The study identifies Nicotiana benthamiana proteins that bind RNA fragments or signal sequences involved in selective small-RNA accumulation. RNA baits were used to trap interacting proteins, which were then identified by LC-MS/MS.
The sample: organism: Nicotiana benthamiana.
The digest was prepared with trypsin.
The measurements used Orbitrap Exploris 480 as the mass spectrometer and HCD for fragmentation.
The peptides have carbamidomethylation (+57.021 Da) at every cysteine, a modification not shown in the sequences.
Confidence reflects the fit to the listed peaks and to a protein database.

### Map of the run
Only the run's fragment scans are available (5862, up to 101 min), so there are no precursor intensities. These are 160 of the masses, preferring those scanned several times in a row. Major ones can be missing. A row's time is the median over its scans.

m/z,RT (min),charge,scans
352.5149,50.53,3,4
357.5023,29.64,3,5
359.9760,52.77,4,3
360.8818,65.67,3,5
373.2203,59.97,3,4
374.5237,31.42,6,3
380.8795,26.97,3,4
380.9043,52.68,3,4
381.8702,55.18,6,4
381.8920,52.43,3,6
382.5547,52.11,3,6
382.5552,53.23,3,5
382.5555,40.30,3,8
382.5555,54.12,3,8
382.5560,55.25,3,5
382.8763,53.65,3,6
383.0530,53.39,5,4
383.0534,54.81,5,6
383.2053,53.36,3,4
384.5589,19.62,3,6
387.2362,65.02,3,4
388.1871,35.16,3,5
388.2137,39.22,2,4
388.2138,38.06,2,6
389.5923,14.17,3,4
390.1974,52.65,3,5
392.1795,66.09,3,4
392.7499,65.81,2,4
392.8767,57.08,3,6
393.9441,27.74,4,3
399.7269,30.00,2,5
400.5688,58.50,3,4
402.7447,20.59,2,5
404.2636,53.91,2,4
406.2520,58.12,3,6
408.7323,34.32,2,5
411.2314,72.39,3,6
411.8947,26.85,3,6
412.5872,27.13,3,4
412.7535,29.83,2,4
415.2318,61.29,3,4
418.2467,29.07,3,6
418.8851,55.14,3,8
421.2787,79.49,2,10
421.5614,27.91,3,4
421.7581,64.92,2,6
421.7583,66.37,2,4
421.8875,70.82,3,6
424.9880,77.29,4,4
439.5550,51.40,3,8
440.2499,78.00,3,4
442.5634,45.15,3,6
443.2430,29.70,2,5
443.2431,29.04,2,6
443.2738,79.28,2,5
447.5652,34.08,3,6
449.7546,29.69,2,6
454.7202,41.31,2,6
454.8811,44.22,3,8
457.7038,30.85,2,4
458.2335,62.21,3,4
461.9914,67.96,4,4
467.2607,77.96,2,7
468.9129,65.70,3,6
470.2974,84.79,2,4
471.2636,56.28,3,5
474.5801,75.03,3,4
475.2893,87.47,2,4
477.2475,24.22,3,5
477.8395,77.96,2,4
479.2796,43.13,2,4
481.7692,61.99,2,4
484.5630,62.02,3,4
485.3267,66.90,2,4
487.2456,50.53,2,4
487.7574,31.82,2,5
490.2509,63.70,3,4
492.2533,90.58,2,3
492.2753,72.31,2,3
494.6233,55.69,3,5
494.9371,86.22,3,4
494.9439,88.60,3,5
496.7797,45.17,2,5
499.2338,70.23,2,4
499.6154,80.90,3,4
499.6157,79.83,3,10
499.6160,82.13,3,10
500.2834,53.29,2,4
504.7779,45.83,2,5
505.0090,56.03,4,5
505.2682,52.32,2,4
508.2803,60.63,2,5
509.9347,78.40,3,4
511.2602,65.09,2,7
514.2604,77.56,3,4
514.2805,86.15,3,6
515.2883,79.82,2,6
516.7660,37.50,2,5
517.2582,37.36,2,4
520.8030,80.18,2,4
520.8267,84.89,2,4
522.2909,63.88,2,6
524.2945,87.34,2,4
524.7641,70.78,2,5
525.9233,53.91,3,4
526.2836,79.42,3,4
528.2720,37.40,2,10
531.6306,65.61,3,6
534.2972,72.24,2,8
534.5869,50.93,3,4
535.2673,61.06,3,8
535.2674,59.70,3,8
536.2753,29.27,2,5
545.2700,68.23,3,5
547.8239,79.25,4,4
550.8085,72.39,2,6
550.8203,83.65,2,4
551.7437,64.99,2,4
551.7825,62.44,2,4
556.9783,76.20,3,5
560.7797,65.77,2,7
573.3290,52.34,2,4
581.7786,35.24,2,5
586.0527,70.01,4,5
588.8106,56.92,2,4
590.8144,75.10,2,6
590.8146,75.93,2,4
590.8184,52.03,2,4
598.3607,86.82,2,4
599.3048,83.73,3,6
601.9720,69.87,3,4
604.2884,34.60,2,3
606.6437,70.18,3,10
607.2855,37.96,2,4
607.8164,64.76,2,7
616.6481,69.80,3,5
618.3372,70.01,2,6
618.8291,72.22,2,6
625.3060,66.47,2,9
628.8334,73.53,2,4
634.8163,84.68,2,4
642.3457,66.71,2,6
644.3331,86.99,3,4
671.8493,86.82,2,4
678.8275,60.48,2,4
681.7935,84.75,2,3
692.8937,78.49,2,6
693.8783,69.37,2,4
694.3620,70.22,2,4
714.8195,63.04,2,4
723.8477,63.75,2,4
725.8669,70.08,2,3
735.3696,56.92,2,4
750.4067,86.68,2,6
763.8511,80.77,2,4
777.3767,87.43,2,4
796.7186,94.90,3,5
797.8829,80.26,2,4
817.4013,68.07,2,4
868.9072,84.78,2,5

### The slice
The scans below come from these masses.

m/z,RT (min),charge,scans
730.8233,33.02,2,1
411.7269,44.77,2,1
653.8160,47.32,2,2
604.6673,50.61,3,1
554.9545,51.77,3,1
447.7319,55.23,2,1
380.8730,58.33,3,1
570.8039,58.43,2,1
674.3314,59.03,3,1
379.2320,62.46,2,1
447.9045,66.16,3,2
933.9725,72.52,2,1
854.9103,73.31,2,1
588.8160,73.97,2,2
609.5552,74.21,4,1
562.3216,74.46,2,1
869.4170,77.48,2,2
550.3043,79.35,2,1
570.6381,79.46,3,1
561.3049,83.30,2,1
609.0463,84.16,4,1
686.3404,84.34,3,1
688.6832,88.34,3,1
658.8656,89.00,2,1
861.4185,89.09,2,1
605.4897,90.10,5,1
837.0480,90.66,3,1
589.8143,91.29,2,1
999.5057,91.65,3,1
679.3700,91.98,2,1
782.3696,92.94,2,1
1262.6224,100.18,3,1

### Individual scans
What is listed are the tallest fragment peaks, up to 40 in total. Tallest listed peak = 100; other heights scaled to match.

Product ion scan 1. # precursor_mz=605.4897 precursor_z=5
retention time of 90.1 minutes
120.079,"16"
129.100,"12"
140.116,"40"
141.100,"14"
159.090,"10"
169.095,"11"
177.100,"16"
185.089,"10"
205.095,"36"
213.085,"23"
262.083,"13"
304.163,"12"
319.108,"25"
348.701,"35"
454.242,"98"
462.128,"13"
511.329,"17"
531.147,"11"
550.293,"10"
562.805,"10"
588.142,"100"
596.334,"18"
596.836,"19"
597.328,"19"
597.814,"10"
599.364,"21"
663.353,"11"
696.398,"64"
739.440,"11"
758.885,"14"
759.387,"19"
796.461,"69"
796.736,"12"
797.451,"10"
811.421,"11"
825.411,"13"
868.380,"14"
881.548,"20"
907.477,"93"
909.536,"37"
Labelled peaks: none made
Peptide call: unassigned

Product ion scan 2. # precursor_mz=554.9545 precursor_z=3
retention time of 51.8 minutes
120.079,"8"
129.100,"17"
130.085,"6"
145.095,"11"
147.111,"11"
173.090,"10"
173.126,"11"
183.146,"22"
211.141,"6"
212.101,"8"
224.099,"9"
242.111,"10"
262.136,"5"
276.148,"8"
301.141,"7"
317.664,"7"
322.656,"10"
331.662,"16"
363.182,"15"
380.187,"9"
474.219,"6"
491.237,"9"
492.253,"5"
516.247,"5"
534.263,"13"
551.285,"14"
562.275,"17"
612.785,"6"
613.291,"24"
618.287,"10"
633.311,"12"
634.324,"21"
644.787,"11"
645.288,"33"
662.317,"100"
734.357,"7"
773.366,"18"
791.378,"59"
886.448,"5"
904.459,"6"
Labelled peaks: 147.11 is y1+ +K, 262.14 is y2+ +D, 363.18 is y3+ +T, 491.24 is y4+ +Q, 562.28 is y5+ +A, 633.31 is y6+ +A, 734.36 is y7+ +T, 791.38 is y8+ +G, 904.46 is y9+ +L, 534.26 is b4+, 662.32 is b5+ +Q, 331.66 is b5++, 380.19 is b6++ +P, 551.29 is b10++, 129.10 is y1-H2O+, 130.09 is y1-NH3+, 173.09 is y3-H2O++, 773.37 is y8-H2O+, 886.45 is y9-H2O+, 492.25 is y10-H2O++, 516.25 is b4-H2O+, 645.29 is b5-NH3+, 322.66 is b5-H2O++, 634.32 is a5+, 183.15 is internal-PL-CO, 211.14 is internal-PL, 120.08 is imm. F
Peptide call: FRETQPLGTAAQTDK
Conf.: firm
Alternative assignments: none

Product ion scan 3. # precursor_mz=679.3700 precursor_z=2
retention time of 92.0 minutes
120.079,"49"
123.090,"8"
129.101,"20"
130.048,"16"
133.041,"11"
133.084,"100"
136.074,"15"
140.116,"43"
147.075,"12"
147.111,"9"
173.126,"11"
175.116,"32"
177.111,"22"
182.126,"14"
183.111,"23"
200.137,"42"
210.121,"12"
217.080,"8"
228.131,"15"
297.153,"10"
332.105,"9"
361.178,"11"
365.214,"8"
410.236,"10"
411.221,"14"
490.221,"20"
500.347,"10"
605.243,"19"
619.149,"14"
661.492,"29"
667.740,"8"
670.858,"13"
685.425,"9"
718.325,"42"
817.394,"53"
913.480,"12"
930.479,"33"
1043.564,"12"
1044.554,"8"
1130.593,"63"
Labelled peaks: 175.12 is y1+ +R, 361.18 is y3+ +AD, 490.22 is y4+ +E, 605.24 is y5+ +D, 718.33 is y6+ +L, 817.39 is y7+ +V, 930.48 is y8+ +L, 1043.56 is y9+ +L, 1130.59 is y10+ +S, 228.13 is b2+ +QV, 210.12 is b2-H2O+, 297.15 is b3-H2O+, 410.24 is b4-H2O+, 411.22 is b4-NH3+, 200.14 is a2+, 670.86 is p-NH3++
Peptide call: QVSLLVLDEADR
Conf.: firm
Alternative assignments: none

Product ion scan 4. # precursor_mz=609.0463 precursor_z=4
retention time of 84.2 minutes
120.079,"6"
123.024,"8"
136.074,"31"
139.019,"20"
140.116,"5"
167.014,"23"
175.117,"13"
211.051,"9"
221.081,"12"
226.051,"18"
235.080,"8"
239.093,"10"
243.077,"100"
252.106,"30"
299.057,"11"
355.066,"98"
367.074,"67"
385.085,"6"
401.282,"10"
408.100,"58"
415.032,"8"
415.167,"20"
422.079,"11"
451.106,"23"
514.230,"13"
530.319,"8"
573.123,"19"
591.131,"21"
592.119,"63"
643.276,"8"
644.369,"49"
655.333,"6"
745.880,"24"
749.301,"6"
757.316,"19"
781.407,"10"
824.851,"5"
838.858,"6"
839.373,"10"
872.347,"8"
Labelled peaks: 175.12 is y1+ +R, 401.28 is y3+ +LI, 530.32 is y4+ +E, 644.37 is y5+ +N, 745.88 is y12++, 781.41 is y13++ +A, 252.11 is b2+ +NH, 415.17 is b3+ +Y, 514.23 is b4+ +V, 643.28 is b5+ +E, 757.32 is b7+ +GG, 872.35 is b8+ +D, 235.08 is b2-NH3+, 136.07 is imm. Y
Peptide call: NHYVEGGDAGNRENYINELIR
Conf.: firm
Alternative assignments: none

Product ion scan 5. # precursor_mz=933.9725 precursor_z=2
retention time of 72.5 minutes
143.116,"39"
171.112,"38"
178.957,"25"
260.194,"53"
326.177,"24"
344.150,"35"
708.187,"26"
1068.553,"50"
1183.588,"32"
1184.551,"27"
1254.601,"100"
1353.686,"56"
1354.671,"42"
Labelled peaks: 260.19 is y2+ +LK, 1068.55 is y8+, 1183.59 is y9+ +D, 1254.60 is y10+ +A, 1353.69 is y11+ +V, 171.11 is b2+ +AV, 143.12 is a2+
Peptide call: AVTNQVADNYYRPDLK
Conf.: good
Alternative assignments: none

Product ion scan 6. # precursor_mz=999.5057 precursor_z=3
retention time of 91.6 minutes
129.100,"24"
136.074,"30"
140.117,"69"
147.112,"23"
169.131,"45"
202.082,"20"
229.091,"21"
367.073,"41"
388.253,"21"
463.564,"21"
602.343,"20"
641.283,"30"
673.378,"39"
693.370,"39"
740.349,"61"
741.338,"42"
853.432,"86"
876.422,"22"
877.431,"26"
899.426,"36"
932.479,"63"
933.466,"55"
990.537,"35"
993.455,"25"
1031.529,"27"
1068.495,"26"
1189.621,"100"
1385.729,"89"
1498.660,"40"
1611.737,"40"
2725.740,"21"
Labelled peaks: 147.11 is y1+ +K, 388.25 is y3+ +QL, 602.34 is y5+ +DV, 673.38 is y6+ +A, 932.48 is y8+ +CV, 1031.53 is y9+ +V, 1189.62 is y11+ +GT, 1385.73 is y13+ +PV, 693.37 is y13++, 641.28 is b6+, 740.35 is b7+ +V, 853.43 is b8+ +I, 1498.66 is b14+, 1611.74 is b15+ +L, 129.10 is y1-H2O+, 202.08 is internal-NS, 229.09 is internal-NN
Peptide call: LSSTHDVISQNNSDLPVGTVCVADVQLK
Conf.: good
Alternative assignments: none

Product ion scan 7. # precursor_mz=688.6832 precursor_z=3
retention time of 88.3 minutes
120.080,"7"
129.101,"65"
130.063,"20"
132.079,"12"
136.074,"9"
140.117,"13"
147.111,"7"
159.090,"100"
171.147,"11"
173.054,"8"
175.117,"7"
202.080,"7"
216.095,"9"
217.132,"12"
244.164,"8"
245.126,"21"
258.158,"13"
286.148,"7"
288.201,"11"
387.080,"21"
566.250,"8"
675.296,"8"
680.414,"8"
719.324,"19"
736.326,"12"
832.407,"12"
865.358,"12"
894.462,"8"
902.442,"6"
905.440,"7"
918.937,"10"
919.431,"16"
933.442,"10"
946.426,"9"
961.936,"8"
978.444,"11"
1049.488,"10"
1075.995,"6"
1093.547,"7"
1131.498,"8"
Labelled peaks: 147.11 is y1+ +K, 736.33 is y6+, 865.36 is y7+ +E, 978.44 is y8+ +L, 1049.49 is y9+ +A, 918.94 is y16++, 902.44 is b8+, 129.10 is y1-H2O+, 120.08 is imm. F, 919.43 is y16++ iso1
Peptide call: KVPFISDDLALECEGKDK
Conf.: good
Alternative assignments: none

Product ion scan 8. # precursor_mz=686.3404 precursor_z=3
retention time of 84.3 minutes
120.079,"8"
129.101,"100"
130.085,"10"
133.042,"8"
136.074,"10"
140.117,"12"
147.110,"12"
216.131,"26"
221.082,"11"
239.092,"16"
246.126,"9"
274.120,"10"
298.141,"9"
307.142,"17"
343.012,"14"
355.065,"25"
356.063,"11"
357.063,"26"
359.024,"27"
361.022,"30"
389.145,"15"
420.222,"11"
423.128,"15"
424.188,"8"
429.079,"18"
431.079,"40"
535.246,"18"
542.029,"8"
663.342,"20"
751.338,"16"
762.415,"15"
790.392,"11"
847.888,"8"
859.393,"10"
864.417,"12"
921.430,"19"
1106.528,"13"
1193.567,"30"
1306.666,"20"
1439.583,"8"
Labelled peaks: 147.11 is y1+ +K, 307.14 is y2+ +C, 420.22 is y3+ +L, 535.25 is y4+ +D, 663.34 is y5+ +K, 762.42 is y6+ +V, 1106.53 is y9+ +SEQ, 1193.57 is y10+ +S, 1306.67 is y11+ +L, 790.39 is y13++ +CL, 847.89 is y14++ +D, 921.43 is y15++ +F, 216.13 is b2+ +SK, 751.34 is b6+, 864.42 is b7+ +L, 129.10 is y1-H2O+, 130.09 is y1-NH3+, 389.15 is internal-DCL, 423.13 is internal-FDC, 120.08 is imm. F, 133.04 is imm. C(cam)
Peptide call: SKFDCLLSSEQVKDLCK
Conf.: firm
Alternative assignments: none

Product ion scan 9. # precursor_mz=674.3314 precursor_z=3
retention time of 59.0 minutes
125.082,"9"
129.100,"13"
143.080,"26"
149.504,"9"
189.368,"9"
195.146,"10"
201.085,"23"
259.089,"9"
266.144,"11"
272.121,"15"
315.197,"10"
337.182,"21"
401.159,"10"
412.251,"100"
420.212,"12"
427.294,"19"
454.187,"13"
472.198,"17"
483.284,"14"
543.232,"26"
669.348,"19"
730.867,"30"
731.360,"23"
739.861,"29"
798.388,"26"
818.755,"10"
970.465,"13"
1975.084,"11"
Labelled peaks: 315.20 is y3+ +PAK, 412.25 is y4+ +P, 483.28 is y5+ +A, 669.35 is y7+ +GE, 798.39 is y8+ +E, 970.47 is y10+ +TA, 739.86 is y16++, 143.08 is b2+ +AA, 272.12 is b3+ +E, 401.16 is b4+ +E, 472.20 is b5+ +A, 543.23 is b6+ +A, 129.10 is y1-H2O+, 730.87 is y16-H2O++, 731.36 is y16-NH3++, 454.19 is b5-H2O+, 201.09 is internal-AE, 259.09 is internal-EE, 266.14 is internal-APP, 337.18 is internal-AAPP
Peptide call: AAEEAAPPAATATAEGEAPPAK
Conf.: firm
Alternative assignments: none

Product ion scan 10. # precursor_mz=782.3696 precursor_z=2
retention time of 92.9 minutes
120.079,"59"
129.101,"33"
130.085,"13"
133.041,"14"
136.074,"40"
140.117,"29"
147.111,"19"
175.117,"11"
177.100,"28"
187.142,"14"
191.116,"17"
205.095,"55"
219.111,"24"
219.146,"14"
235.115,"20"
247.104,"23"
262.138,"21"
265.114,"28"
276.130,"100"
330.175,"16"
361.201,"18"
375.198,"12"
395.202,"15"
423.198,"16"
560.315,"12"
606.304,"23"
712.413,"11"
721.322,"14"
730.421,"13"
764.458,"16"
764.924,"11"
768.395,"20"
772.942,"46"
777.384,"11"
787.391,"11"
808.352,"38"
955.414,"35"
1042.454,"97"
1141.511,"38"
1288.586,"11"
Labelled peaks: 147.11 is y1+ +K, 262.14 is y2+ +D, 361.20 is y3+ +V, 606.30 is y6+ +SSA, 721.32 is y7+ +D, 808.35 is y8+ +S, 955.41 is y9+ +F, 1042.45 is y10+ +S, 1141.51 is y11+ +V, 1288.59 is y12+ +F, 205.10 is b2+ +GF, 276.13 is b3+ +A, 423.20 is b4+ +F, 129.10 is y1-H2O+, 130.09 is y1-NH3+, 177.10 is a2+, 395.20 is a4+, 191.12 is internal-FA-CO, 219.11 is internal-FA, 120.08 is imm. F
Peptide call: GFAFVSFSDSSAVDK
Conf.: firm
Alternative assignments: none

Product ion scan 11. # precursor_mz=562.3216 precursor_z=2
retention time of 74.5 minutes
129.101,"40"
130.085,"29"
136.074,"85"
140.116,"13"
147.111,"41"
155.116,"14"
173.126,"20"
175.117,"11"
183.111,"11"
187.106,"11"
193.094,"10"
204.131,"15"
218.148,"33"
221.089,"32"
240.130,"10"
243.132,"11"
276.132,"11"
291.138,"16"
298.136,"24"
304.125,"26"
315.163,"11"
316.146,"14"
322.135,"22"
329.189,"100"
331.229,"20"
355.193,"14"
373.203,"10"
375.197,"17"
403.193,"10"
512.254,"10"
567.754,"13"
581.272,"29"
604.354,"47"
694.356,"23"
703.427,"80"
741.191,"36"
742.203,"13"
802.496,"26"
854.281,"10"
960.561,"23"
Labelled peaks: 147.11 is y1+ +K, 218.15 is y2+ +A, 331.23 is y3+ +I, 604.35 is y6+ +SSV, 703.43 is y7+ +V, 802.50 is y8+ +V, 960.56 is y10+ +GT, 221.09 is b2+ +YG, 322.14 is b3+ +T, 129.10 is y1-H2O+, 130.09 is y1-NH3+, 304.13 is b3-H2O+, 403.19 is b4-H2O+, 193.09 is a2+, 187.11 is internal-VS, 373.20 is internal-VVSS, 136.07 is imm. Y
Peptide call: YGTVVSSVIAK
Conf.: firm
Alternative assignments: none

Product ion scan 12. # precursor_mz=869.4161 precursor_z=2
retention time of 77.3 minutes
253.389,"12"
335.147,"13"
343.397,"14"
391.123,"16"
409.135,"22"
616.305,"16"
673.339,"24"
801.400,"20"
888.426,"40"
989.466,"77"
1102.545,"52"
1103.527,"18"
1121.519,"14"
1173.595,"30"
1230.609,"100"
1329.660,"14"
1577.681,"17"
Labelled peaks: 335.15 is y2+ +CR, 673.34 is y6+, 801.40 is y8+ +GA, 888.43 is y9+ +S, 989.47 is y10+ +T, 1173.60 is y12+ +AI, 1230.61 is y13+ +G, 409.14 is b4+, 391.12 is b4-H2O+
Peptide call: SSSM(+15.99)VGAITSGAGPLACR
Conf.: good
Alternative assignments: none

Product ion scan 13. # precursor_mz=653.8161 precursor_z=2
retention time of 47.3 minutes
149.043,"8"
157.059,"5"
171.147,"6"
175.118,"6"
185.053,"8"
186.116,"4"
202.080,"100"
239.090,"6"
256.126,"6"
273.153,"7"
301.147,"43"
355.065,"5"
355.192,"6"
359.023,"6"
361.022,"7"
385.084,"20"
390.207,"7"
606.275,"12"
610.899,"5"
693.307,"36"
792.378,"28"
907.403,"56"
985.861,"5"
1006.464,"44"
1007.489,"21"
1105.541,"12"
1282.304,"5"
Labelled peaks: 175.12 is y1+ +R, 390.21 is y3+ +TN, 606.28 is y5+ +SE, 693.31 is y6+ +S, 792.38 is y7+ +V, 907.40 is y8+ +D, 1006.46 is y9+ +V, 1105.54 is y10+ +V, 202.08 is b2+ +SN, 301.15 is b3+ +V, 185.05 is b2-NH3+, 273.15 is a3+
Peptide call: SNVVDVSSETNR
Conf.: firm
Alternative assignments: none

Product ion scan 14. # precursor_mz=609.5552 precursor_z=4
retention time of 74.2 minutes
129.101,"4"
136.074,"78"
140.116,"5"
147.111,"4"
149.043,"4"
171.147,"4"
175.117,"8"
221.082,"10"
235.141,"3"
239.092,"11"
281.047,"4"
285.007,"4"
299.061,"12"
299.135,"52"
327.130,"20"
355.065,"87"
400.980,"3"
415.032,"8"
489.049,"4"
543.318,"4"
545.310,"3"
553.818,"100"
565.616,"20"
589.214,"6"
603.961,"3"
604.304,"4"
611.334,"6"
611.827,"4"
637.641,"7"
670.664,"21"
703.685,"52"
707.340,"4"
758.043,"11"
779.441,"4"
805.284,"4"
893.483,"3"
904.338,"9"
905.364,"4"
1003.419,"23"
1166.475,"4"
Labelled peaks: 175.12 is y1+ +R, 543.32 is y5+, 553.82 is y10++, 611.33 is y11++ +D, 565.62 is y15+++, 603.96 is y16+++ +D, 637.64 is y17+++ +T, 670.66 is y18+++ +V, 703.69 is y19+++ +V, 758.04 is y20+++ +Y, 327.13 is b2+ +YY, 779.44 is y7-NH3+, 893.48 is y8-NH3+, 545.31 is y10-NH3++, 299.14 is a2+, 136.07 is imm. Y
Peptide call: YYVVTDSRDDDPVNPRPGTLR
Conf.: firm
Alternative assignments: none

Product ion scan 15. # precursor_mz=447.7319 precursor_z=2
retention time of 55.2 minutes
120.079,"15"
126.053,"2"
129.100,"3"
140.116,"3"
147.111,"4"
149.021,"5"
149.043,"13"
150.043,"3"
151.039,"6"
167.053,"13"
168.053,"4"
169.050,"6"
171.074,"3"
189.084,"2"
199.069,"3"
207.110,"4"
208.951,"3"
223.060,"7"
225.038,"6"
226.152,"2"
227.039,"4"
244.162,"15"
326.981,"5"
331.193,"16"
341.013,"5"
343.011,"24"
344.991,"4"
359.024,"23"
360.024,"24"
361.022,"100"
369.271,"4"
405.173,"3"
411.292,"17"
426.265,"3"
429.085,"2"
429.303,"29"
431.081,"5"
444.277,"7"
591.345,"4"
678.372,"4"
Labelled peaks: 147.11 is y1+ +K, 244.16 is y2+ +P, 331.19 is y3+ +S, 444.28 is y4+ +L, 591.35 is y5+ +F, 678.37 is y6+ +S, 129.10 is y1-H2O+, 226.15 is y2-H2O+, 426.27 is y4-H2O+, 199.07 is b2-H2O+, 189.08 is a2+, 120.08 is imm. F
Peptide call: ESSFLSPK
Conf.: firm
Alternative assignments: none

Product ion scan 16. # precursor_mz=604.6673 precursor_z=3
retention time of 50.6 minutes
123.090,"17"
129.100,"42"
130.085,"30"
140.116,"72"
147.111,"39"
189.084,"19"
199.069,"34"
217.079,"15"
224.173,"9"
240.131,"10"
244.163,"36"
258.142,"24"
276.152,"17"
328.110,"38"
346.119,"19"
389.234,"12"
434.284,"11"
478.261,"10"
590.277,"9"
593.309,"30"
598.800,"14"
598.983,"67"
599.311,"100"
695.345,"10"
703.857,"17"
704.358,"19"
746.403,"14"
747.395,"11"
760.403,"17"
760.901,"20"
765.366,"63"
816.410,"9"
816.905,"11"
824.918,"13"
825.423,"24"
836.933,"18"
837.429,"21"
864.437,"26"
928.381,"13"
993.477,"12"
Labelled peaks: none made
Peptide call: not identified

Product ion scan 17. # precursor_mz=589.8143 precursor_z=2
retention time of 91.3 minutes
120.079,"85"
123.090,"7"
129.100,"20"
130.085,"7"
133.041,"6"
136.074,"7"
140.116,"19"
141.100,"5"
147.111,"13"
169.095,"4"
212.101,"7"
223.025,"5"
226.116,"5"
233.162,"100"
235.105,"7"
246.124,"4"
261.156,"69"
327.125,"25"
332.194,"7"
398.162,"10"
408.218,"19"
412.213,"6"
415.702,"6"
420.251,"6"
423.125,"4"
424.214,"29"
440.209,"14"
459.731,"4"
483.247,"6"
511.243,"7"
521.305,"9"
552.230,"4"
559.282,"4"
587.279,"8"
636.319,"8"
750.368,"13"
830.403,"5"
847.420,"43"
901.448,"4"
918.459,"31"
Labelled peaks: 147.11 is y1+ +K, 408.22 is y3+ +FN, 521.31 is y4+ +I, 750.37 is y6+ +ND, 847.42 is y7+ +P, 424.21 is y7++, 459.73 is y8++ +A, 261.16 is b2+ +FL, 332.19 is b3+ +A, 918.46 is b8+, 129.10 is y1-H2O+, 130.09 is y1-NH3+, 415.70 is y7-NH3++, 233.16 is a2+, 141.10 is internal-AP-CO, 169.10 is internal-AP, 212.10 is internal-PN, 327.13 is internal-PND, 398.16 is internal-APND, 440.21 is internal-PNDI, 587.28 is internal-PNDIF, 120.08 is imm. F
Peptide call: FLAPNDIFNK
Conf.: firm
Alternative assignments: none

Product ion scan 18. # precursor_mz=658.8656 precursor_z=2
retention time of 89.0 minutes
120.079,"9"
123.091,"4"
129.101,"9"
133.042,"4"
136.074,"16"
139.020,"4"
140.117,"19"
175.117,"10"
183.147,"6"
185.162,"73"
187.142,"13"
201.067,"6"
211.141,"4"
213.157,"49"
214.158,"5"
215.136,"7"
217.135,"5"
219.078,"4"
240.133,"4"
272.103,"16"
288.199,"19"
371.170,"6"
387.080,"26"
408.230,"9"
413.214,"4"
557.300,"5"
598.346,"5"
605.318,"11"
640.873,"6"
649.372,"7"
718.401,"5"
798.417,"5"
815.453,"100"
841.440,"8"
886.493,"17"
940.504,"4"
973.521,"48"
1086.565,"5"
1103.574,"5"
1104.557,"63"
Labelled peaks: 175.12 is y1+ +R, 288.20 is y2+ +L, 605.32 is y5+ +STE, 718.40 is y6+ +L, 815.45 is y7+ +P, 408.23 is y7++, 886.49 is y8+ +A, 973.52 is y9+ +S, 1104.56 is y10+ +M, 213.16 is b2+ +VI, 413.21 is b4-H2O+, 185.16 is a2+, 183.15 is internal-PL-CO, 201.07 is internal-MS-H2O, 211.14 is internal-PL, 219.08 is internal-MS, 214.16 is b2+ iso1
Peptide call: VIMSAPLSTELR
Conf.: firm
Alternative assignments: none

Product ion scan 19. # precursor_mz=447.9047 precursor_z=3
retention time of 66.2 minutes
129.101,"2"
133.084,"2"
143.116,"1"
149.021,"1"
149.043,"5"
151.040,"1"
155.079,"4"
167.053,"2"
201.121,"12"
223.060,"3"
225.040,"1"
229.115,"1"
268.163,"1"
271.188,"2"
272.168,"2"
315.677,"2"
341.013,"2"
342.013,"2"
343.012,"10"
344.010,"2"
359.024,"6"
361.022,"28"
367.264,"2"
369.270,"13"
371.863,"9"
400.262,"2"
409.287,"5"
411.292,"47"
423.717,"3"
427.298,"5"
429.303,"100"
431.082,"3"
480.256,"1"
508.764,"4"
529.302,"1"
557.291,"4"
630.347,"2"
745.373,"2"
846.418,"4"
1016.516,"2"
Labelled peaks: 272.17 is y2+ +PR, 400.26 is y3+ +K, 529.30 is y4+ +E, 630.35 is y5+ +T, 315.68 is y5++, 745.37 is y6+ +D, 846.42 is y7+ +T, 423.72 is y7++, 480.26 is y8++ +L, 1016.52 is y9+ +G, 508.76 is y9++, 557.29 is y10++ +P, 371.86 is y10+++, 229.12 is b2+ +DL, 201.12 is a2+
Peptide call: DLPGLTDTEKPR
Conf.: good
Alternative assignments: none

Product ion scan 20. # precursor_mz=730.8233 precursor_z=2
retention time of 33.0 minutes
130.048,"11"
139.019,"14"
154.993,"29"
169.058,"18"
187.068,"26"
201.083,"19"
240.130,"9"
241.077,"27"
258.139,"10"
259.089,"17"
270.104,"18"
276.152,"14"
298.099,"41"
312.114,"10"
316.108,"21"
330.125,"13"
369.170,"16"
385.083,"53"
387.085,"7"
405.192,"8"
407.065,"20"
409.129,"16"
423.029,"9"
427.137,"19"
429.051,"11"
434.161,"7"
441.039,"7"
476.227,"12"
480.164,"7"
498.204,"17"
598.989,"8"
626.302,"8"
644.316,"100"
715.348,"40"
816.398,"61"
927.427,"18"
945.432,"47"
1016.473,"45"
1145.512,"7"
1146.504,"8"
Labelled peaks: 276.15 is y2+ +EK, 405.19 is y3+ +E, 476.23 is y4+ +A, 644.32 is y6+ +PA, 715.35 is y7+ +A, 816.40 is y8+ +T, 945.43 is y9+ +E, 1016.47 is y10+ +A, 1145.51 is y11+ +E, 187.07 is b2+ +EG, 316.11 is b3+ +E, 258.14 is y2-H2O+, 626.30 is y6-H2O+, 927.43 is y9-H2O+, 169.06 is b2-H2O+, 298.10 is b3-H2O+, 427.14 is b4-H2O+, 201.08 is internal-EA, 240.13 is internal-APA, 241.08 is internal-EE-H2O, 259.09 is internal-EE, 312.11 is internal-EEA-H2O, 330.13 is internal-EEA, 369.17 is internal-PAAE
Peptide call: EGEEAETAPAAEEK
Conf.: firm
Alternative assignments: none

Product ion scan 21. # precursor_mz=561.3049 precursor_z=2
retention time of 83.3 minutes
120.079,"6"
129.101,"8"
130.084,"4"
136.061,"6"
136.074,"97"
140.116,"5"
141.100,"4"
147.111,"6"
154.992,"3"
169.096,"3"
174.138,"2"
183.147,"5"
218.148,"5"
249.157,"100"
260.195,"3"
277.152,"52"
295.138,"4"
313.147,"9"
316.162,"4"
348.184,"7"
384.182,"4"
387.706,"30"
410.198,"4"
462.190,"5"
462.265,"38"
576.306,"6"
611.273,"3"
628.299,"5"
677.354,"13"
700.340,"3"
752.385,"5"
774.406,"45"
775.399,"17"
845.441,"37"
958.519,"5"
Labelled peaks: 147.11 is y1+ +K, 218.15 is y2+ +A, 462.27 is y4+ +PF, 576.31 is y5+ +N, 677.35 is y6+ +T, 774.41 is y7+ +P, 387.71 is y7++, 845.44 is y8+ +A, 958.52 is y9+ +L, 277.15 is b2+ +YL, 348.18 is b3+ +A, 129.10 is y1-H2O+, 130.08 is y1-NH3+, 249.16 is a2+, 141.10 is internal-AP-CO, 169.10 is internal-AP, 295.14 is internal-PTN-H2O, 313.15 is internal-PTN, 316.16 is internal-PFA, 384.18 is internal-APTN, 410.20 is internal-PTNP, 628.30 is internal-PTNPFA, 120.08 is imm. F, 136.07 is imm. Y
Peptide call: YLAPTNPFAK
Conf.: firm
Alternative assignments: none

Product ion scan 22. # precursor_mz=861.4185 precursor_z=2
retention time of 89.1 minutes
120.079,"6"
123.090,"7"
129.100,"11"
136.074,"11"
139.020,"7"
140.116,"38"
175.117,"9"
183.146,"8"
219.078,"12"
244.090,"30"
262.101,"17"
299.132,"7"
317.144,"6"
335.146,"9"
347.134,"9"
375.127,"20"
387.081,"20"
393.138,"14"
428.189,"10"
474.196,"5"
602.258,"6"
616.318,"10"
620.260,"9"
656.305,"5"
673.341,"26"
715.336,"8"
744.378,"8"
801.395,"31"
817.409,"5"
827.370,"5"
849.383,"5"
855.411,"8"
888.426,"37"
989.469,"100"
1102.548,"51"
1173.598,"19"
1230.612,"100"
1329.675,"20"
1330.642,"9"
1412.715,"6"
Relative to scan 12, the neutral mass is about 16.00 Da lighter. Recurring here: scan 12's y2+, y6+, y8+, y9+, y10+, y12+ and y13+. Shifted by that mass: that scan's b4+ to 393.14.
Labelled peaks: 175.12 is y1+ +R, 335.15 is y2+ +C, 616.32 is y5+ +PLA, 673.34 is y6+ +G, 744.38 is y7+ +A, 801.40 is y8+ +G, 888.43 is y9+ +S, 989.47 is y10+ +T, 1102.55 is y11+ +I, 1173.60 is y12+ +A, 1230.61 is y13+ +G, 1329.68 is y14+ +V, 262.10 is b3+ +SSS, 393.14 is b4+ +M, 620.26 is b7+ +VGA, 656.31 is y6-NH3+, 244.09 is b3-H2O+, 375.13 is b4-H2O+, 474.20 is b5-H2O+, 602.26 is b7-H2O+, 715.34 is b8-H2O+, 219.08 is internal-SM, 317.14 is internal-TSGA
Peptide call: SSSMVGAITSGAGPLACR
Conf.: firm
Alternative assignments: none

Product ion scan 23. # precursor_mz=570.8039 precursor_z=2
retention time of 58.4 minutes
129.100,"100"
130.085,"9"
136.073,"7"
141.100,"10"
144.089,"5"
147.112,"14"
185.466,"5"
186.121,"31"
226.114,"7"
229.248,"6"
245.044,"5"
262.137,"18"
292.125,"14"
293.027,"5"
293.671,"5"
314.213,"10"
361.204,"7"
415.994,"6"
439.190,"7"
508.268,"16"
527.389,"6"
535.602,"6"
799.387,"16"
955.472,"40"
Labelled peaks: 147.11 is y1+ +K, 262.14 is y2+ +D, 361.20 is y3+ +V, 508.27 is y4+ +F, 799.39 is y6+ +YQ, 955.47 is y8+ +GV, 186.12 is b2+ +GK, 129.10 is y1-H2O+, 130.09 is y1-NH3+, 226.11 is b3-NH3+, 292.13 is internal-YQ, 439.19 is internal-YQF, 136.07 is imm. Y
Peptide call: GKGVYQFVDK
Conf.: firm
Alternative assignments: none

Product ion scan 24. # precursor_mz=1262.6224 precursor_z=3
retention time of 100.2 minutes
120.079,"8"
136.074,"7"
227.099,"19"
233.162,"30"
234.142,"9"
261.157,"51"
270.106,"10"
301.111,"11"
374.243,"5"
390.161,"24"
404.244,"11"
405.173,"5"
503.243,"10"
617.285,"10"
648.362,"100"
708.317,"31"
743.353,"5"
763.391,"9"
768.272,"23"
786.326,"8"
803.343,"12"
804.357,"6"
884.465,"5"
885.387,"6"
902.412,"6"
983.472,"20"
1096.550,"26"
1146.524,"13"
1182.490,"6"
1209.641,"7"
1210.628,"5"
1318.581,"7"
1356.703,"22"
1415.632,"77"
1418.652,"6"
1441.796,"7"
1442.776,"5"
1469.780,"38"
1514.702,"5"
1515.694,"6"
Labelled peaks: 234.14 is y2+ +SK, 404.24 is y4+ +GL, 648.36 is y6+ +PF, 763.39 is y7+ +D, 983.47 is y9+ +GY, 1146.52 is y10+ +Y, 1318.58 is y12+ +GD, 1415.63 is y13+ +P, 708.32 is y13++, 1514.70 is y14+ +V, 1515.69 is y27++, 261.16 is b2+ +IF, 374.24 is b3+ +L, 1356.70 is b12+, 1469.78 is b13+ +I, 1209.64 is b11-H2O+, 1210.63 is b11-NH3+, 233.16 is a2+, 1441.80 is a13+, 227.10 is internal-PE, 270.11 is internal-PDG, 301.11 is internal-NGE, 390.16 is internal-PEY, 503.24 is internal-IPEY, 617.29 is internal-PEYLN, 120.08 is imm. F, 136.07 is imm. Y
Peptide call: IFLPDGLLDRSEIPEYLNGEVPGDYGYDPFGLSK
Conf.: good
Alternative assignments: none

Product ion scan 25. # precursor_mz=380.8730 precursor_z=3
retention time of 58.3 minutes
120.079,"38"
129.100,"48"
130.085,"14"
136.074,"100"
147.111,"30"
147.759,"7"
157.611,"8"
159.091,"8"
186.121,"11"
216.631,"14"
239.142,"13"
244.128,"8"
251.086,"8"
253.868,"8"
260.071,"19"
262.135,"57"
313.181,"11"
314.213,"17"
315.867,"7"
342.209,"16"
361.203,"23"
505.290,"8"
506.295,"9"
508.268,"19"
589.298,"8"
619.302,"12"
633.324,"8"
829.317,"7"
The same neutral mass as scan 23, in a different charge state and at about the same time. The peaks in common include scan 23's b2+, y1+, y2+, y3+ and y4+.
Labelled peaks: 147.11 is y1+ +K, 262.14 is y2+ +D, 361.20 is y3+ +V, 508.27 is y4+ +F, 186.12 is b2+ +GK, 342.21 is b4+ +GV, 633.32 is b6+ +YQ, 129.10 is y1-H2O+, 130.09 is y1-NH3+, 244.13 is y2-H2O+, 619.30 is y5-NH3+, 314.21 is a4+, 120.08 is imm. F, 136.07 is imm. Y
Peptide call: GKGVYQFVDK
Conf.: firm
Alternative assignments: none

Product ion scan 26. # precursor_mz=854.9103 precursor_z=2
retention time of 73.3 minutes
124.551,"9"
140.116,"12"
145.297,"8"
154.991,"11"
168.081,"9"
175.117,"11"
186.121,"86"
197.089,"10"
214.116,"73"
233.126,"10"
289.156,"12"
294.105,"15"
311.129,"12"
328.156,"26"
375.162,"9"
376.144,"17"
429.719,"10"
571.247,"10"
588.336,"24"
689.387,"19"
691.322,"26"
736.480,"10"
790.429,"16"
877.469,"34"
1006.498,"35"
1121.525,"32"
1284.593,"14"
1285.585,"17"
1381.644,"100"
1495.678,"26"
Labelled peaks: 175.12 is y1+ +R, 289.16 is y2+ +N, 588.34 is y5+ +SLV, 689.39 is y6+ +T, 790.43 is y7+ +T, 877.47 is y8+ +S, 1006.50 is y9+ +E, 1121.53 is y10+ +D, 1284.59 is y11+ +Y, 1381.64 is y12+ +P, 691.32 is y12++, 1495.68 is y13+ +N, 214.12 is b2+ +NV, 328.16 is b3+ +N, 197.09 is b2-NH3+, 311.13 is b3-NH3+, 571.25 is b5-NH3+, 186.12 is a2+, 375.16 is internal-NPY, 376.14 is internal-PYD
Peptide call: NVNPYDESTTSLVNR
Conf.: firm
Alternative assignments: none

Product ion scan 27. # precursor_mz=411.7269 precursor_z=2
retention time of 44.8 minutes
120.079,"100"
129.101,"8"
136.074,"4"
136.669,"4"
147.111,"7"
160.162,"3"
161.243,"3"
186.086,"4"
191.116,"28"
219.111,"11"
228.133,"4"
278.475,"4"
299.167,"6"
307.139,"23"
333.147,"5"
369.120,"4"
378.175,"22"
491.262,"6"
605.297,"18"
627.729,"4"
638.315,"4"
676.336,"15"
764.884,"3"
Labelled peaks: none made
Peptide call: unknown

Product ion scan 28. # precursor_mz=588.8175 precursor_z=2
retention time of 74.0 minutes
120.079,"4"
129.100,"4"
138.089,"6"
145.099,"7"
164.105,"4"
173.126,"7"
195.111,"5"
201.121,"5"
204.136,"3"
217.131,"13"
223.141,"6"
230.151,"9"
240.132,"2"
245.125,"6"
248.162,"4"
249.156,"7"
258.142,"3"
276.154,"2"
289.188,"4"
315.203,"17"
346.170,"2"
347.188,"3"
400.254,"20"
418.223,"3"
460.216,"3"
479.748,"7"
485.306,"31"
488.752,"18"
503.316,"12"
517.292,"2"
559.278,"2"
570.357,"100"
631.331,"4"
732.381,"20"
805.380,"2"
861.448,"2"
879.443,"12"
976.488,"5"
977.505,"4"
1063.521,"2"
Labelled peaks: 276.15 is y2+ +EK, 347.19 is y3+ +A, 418.22 is y4+ +A, 517.29 is y5+ +V, 631.33 is y6+ +N, 732.38 is y7+ +T, 879.44 is y8+ +F, 976.49 is y9+ +P, 488.75 is y9++, 1063.52 is y10+ +S, 201.12 is b2+ +IS, 129.10 is y1-H2O+, 258.14 is y2-H2O+, 479.75 is y9-H2O++, 173.13 is a2+, 346.17 is internal-PFT, 460.22 is internal-PFTN, 559.28 is internal-PFTNV, 120.08 is imm. F
Peptide call: ISPFTNVAAEK
Conf.: firm
Alternative assignments: none

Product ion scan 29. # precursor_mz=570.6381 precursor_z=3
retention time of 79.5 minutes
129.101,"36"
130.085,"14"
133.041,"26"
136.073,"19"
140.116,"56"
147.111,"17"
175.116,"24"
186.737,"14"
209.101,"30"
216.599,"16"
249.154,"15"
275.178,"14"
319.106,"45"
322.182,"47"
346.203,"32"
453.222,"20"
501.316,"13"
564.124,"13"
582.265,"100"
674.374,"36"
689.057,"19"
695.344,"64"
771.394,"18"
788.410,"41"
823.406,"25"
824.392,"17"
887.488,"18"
Labelled peaks: 147.11 is y1+ +K, 346.20 is y3+ +AQ, 674.37 is y7+, 788.41 is y8+ +N, 887.49 is y9+ +V, 209.10 is b2+ +AH, 322.18 is b3+ +L, 453.22 is b4+ +M, 582.27 is b5+ +E, 695.34 is b6+ +I, 823.41 is b7+ +Q, 129.10 is y1-H2O+, 130.09 is y1-NH3+, 771.39 is y8-NH3+
Peptide call: AHLMEIQVNGGTIAQK
Conf.: firm
Alternative assignments: none

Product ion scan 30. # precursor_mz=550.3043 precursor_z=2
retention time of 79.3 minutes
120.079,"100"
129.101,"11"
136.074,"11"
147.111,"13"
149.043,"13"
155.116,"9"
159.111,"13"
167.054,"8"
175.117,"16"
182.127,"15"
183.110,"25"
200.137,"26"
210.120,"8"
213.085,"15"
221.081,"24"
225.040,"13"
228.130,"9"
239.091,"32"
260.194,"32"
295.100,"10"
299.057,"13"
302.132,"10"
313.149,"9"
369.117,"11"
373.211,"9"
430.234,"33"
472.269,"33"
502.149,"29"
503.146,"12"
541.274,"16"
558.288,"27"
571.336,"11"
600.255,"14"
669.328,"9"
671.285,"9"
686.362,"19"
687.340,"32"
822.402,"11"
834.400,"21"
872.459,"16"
Labelled peaks: 147.11 is y1+ +K, 260.19 is y2+ +I, 472.27 is y4+ +PD, 571.34 is y5+ +V, 686.36 is y6+ +D, 872.46 is y8+ +SV, 228.13 is b2+ +QV, 129.10 is y1-H2O+, 210.12 is b2-H2O+, 200.14 is a2+, 302.13 is internal-SVD
Peptide call: QVSVDVPDIK
Conf.: good
Alternative assignments: none

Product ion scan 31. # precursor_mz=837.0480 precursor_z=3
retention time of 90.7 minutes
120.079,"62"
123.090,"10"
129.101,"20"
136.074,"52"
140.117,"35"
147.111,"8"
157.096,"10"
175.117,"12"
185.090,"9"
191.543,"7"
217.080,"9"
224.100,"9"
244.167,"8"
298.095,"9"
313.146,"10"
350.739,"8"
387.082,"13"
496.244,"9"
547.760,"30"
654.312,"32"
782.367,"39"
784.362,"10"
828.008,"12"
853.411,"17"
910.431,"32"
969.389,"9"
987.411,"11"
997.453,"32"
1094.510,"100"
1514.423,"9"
Labelled peaks: 175.12 is y1+ +R, 496.24 is y4+ +SYA, 654.31 is y6+ +SA, 782.37 is y8+ +GA, 853.41 is y9+ +A, 910.43 is y10+ +G, 997.45 is y11+ +S, 1094.51 is y12+ +P, 547.76 is y12++, 217.08 is b2+ +SE, 987.41 is b10-NH3+, 157.10 is internal-PS-CO, 185.09 is internal-PS, 313.15 is internal-PSGA, 120.08 is imm. F, 136.07 is imm. Y
Peptide call: SEGDLM(+15.99)LNGAYFTPSGAGASASYAR
Conf.: good
Alternative assignments: none

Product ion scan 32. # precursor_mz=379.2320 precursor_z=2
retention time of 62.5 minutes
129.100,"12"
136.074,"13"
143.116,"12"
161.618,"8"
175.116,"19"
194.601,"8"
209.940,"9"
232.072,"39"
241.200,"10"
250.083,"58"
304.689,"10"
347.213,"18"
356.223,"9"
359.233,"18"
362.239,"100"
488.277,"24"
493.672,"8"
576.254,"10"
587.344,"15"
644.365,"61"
Labelled peaks: 175.12 is y1+ +R, 359.23 is y3+ +AL, 488.28 is y4+ +E, 587.34 is y5+ +V, 644.37 is y6+ +G, 143.12 is a2+
Peptide call: LGVEALR
Conf.: good
Alternative assignments: none

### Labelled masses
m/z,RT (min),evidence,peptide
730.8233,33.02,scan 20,EGEEAETAPAAEEK
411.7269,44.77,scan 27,unknown
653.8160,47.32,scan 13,SNVVDVSSETNR
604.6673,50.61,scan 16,unknown
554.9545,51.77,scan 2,FRETQPLGTAAQTDK
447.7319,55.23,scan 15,ESSFLSPK
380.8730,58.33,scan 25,GKGVYQFVDK
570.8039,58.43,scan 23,GKGVYQFVDK
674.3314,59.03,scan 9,AAEEAAPPAATATAEGEAPPAK
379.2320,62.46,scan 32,LGVEALR
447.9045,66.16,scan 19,DLPGLTDTEKPR
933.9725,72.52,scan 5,AVTNQVADNYYRPDLK
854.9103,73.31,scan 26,NVNPYDESTTSLVNR
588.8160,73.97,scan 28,ISPFTNVAAEK
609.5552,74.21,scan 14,YYVVTDSRDDDPVNPRPGTLR
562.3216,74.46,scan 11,YGTVVSSVIAK
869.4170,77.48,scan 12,SSSM(+15.99)VGAITSGAGPLACR
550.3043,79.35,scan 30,QVSVDVPDIK
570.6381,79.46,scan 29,AHLMEIQVNGGTIAQK
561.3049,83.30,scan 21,YLAPTNPFAK
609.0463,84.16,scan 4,NHYVEGGDAGNRENYINELIR
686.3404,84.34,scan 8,SKFDCLLSSEQVKDLCK
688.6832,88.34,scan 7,KVPFISDDLALECEGKDK
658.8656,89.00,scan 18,VIMSAPLSTELR
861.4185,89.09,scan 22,SSSMVGAITSGAGPLACR
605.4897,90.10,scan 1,unknown
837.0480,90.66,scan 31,SEGDLM(+15.99)LNGAYFTPSGAGASASYAR
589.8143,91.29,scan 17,FLAPNDIFNK
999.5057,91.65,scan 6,LSSTHDVISQNNSDLPVGTVCVADVQLK
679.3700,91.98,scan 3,QVSLLVLDEADR
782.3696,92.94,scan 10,GFAFVSFSDSSAVDK
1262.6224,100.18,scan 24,IFLPDGLLDRSEIPEYLNGEVPGDYGYDPFGLSK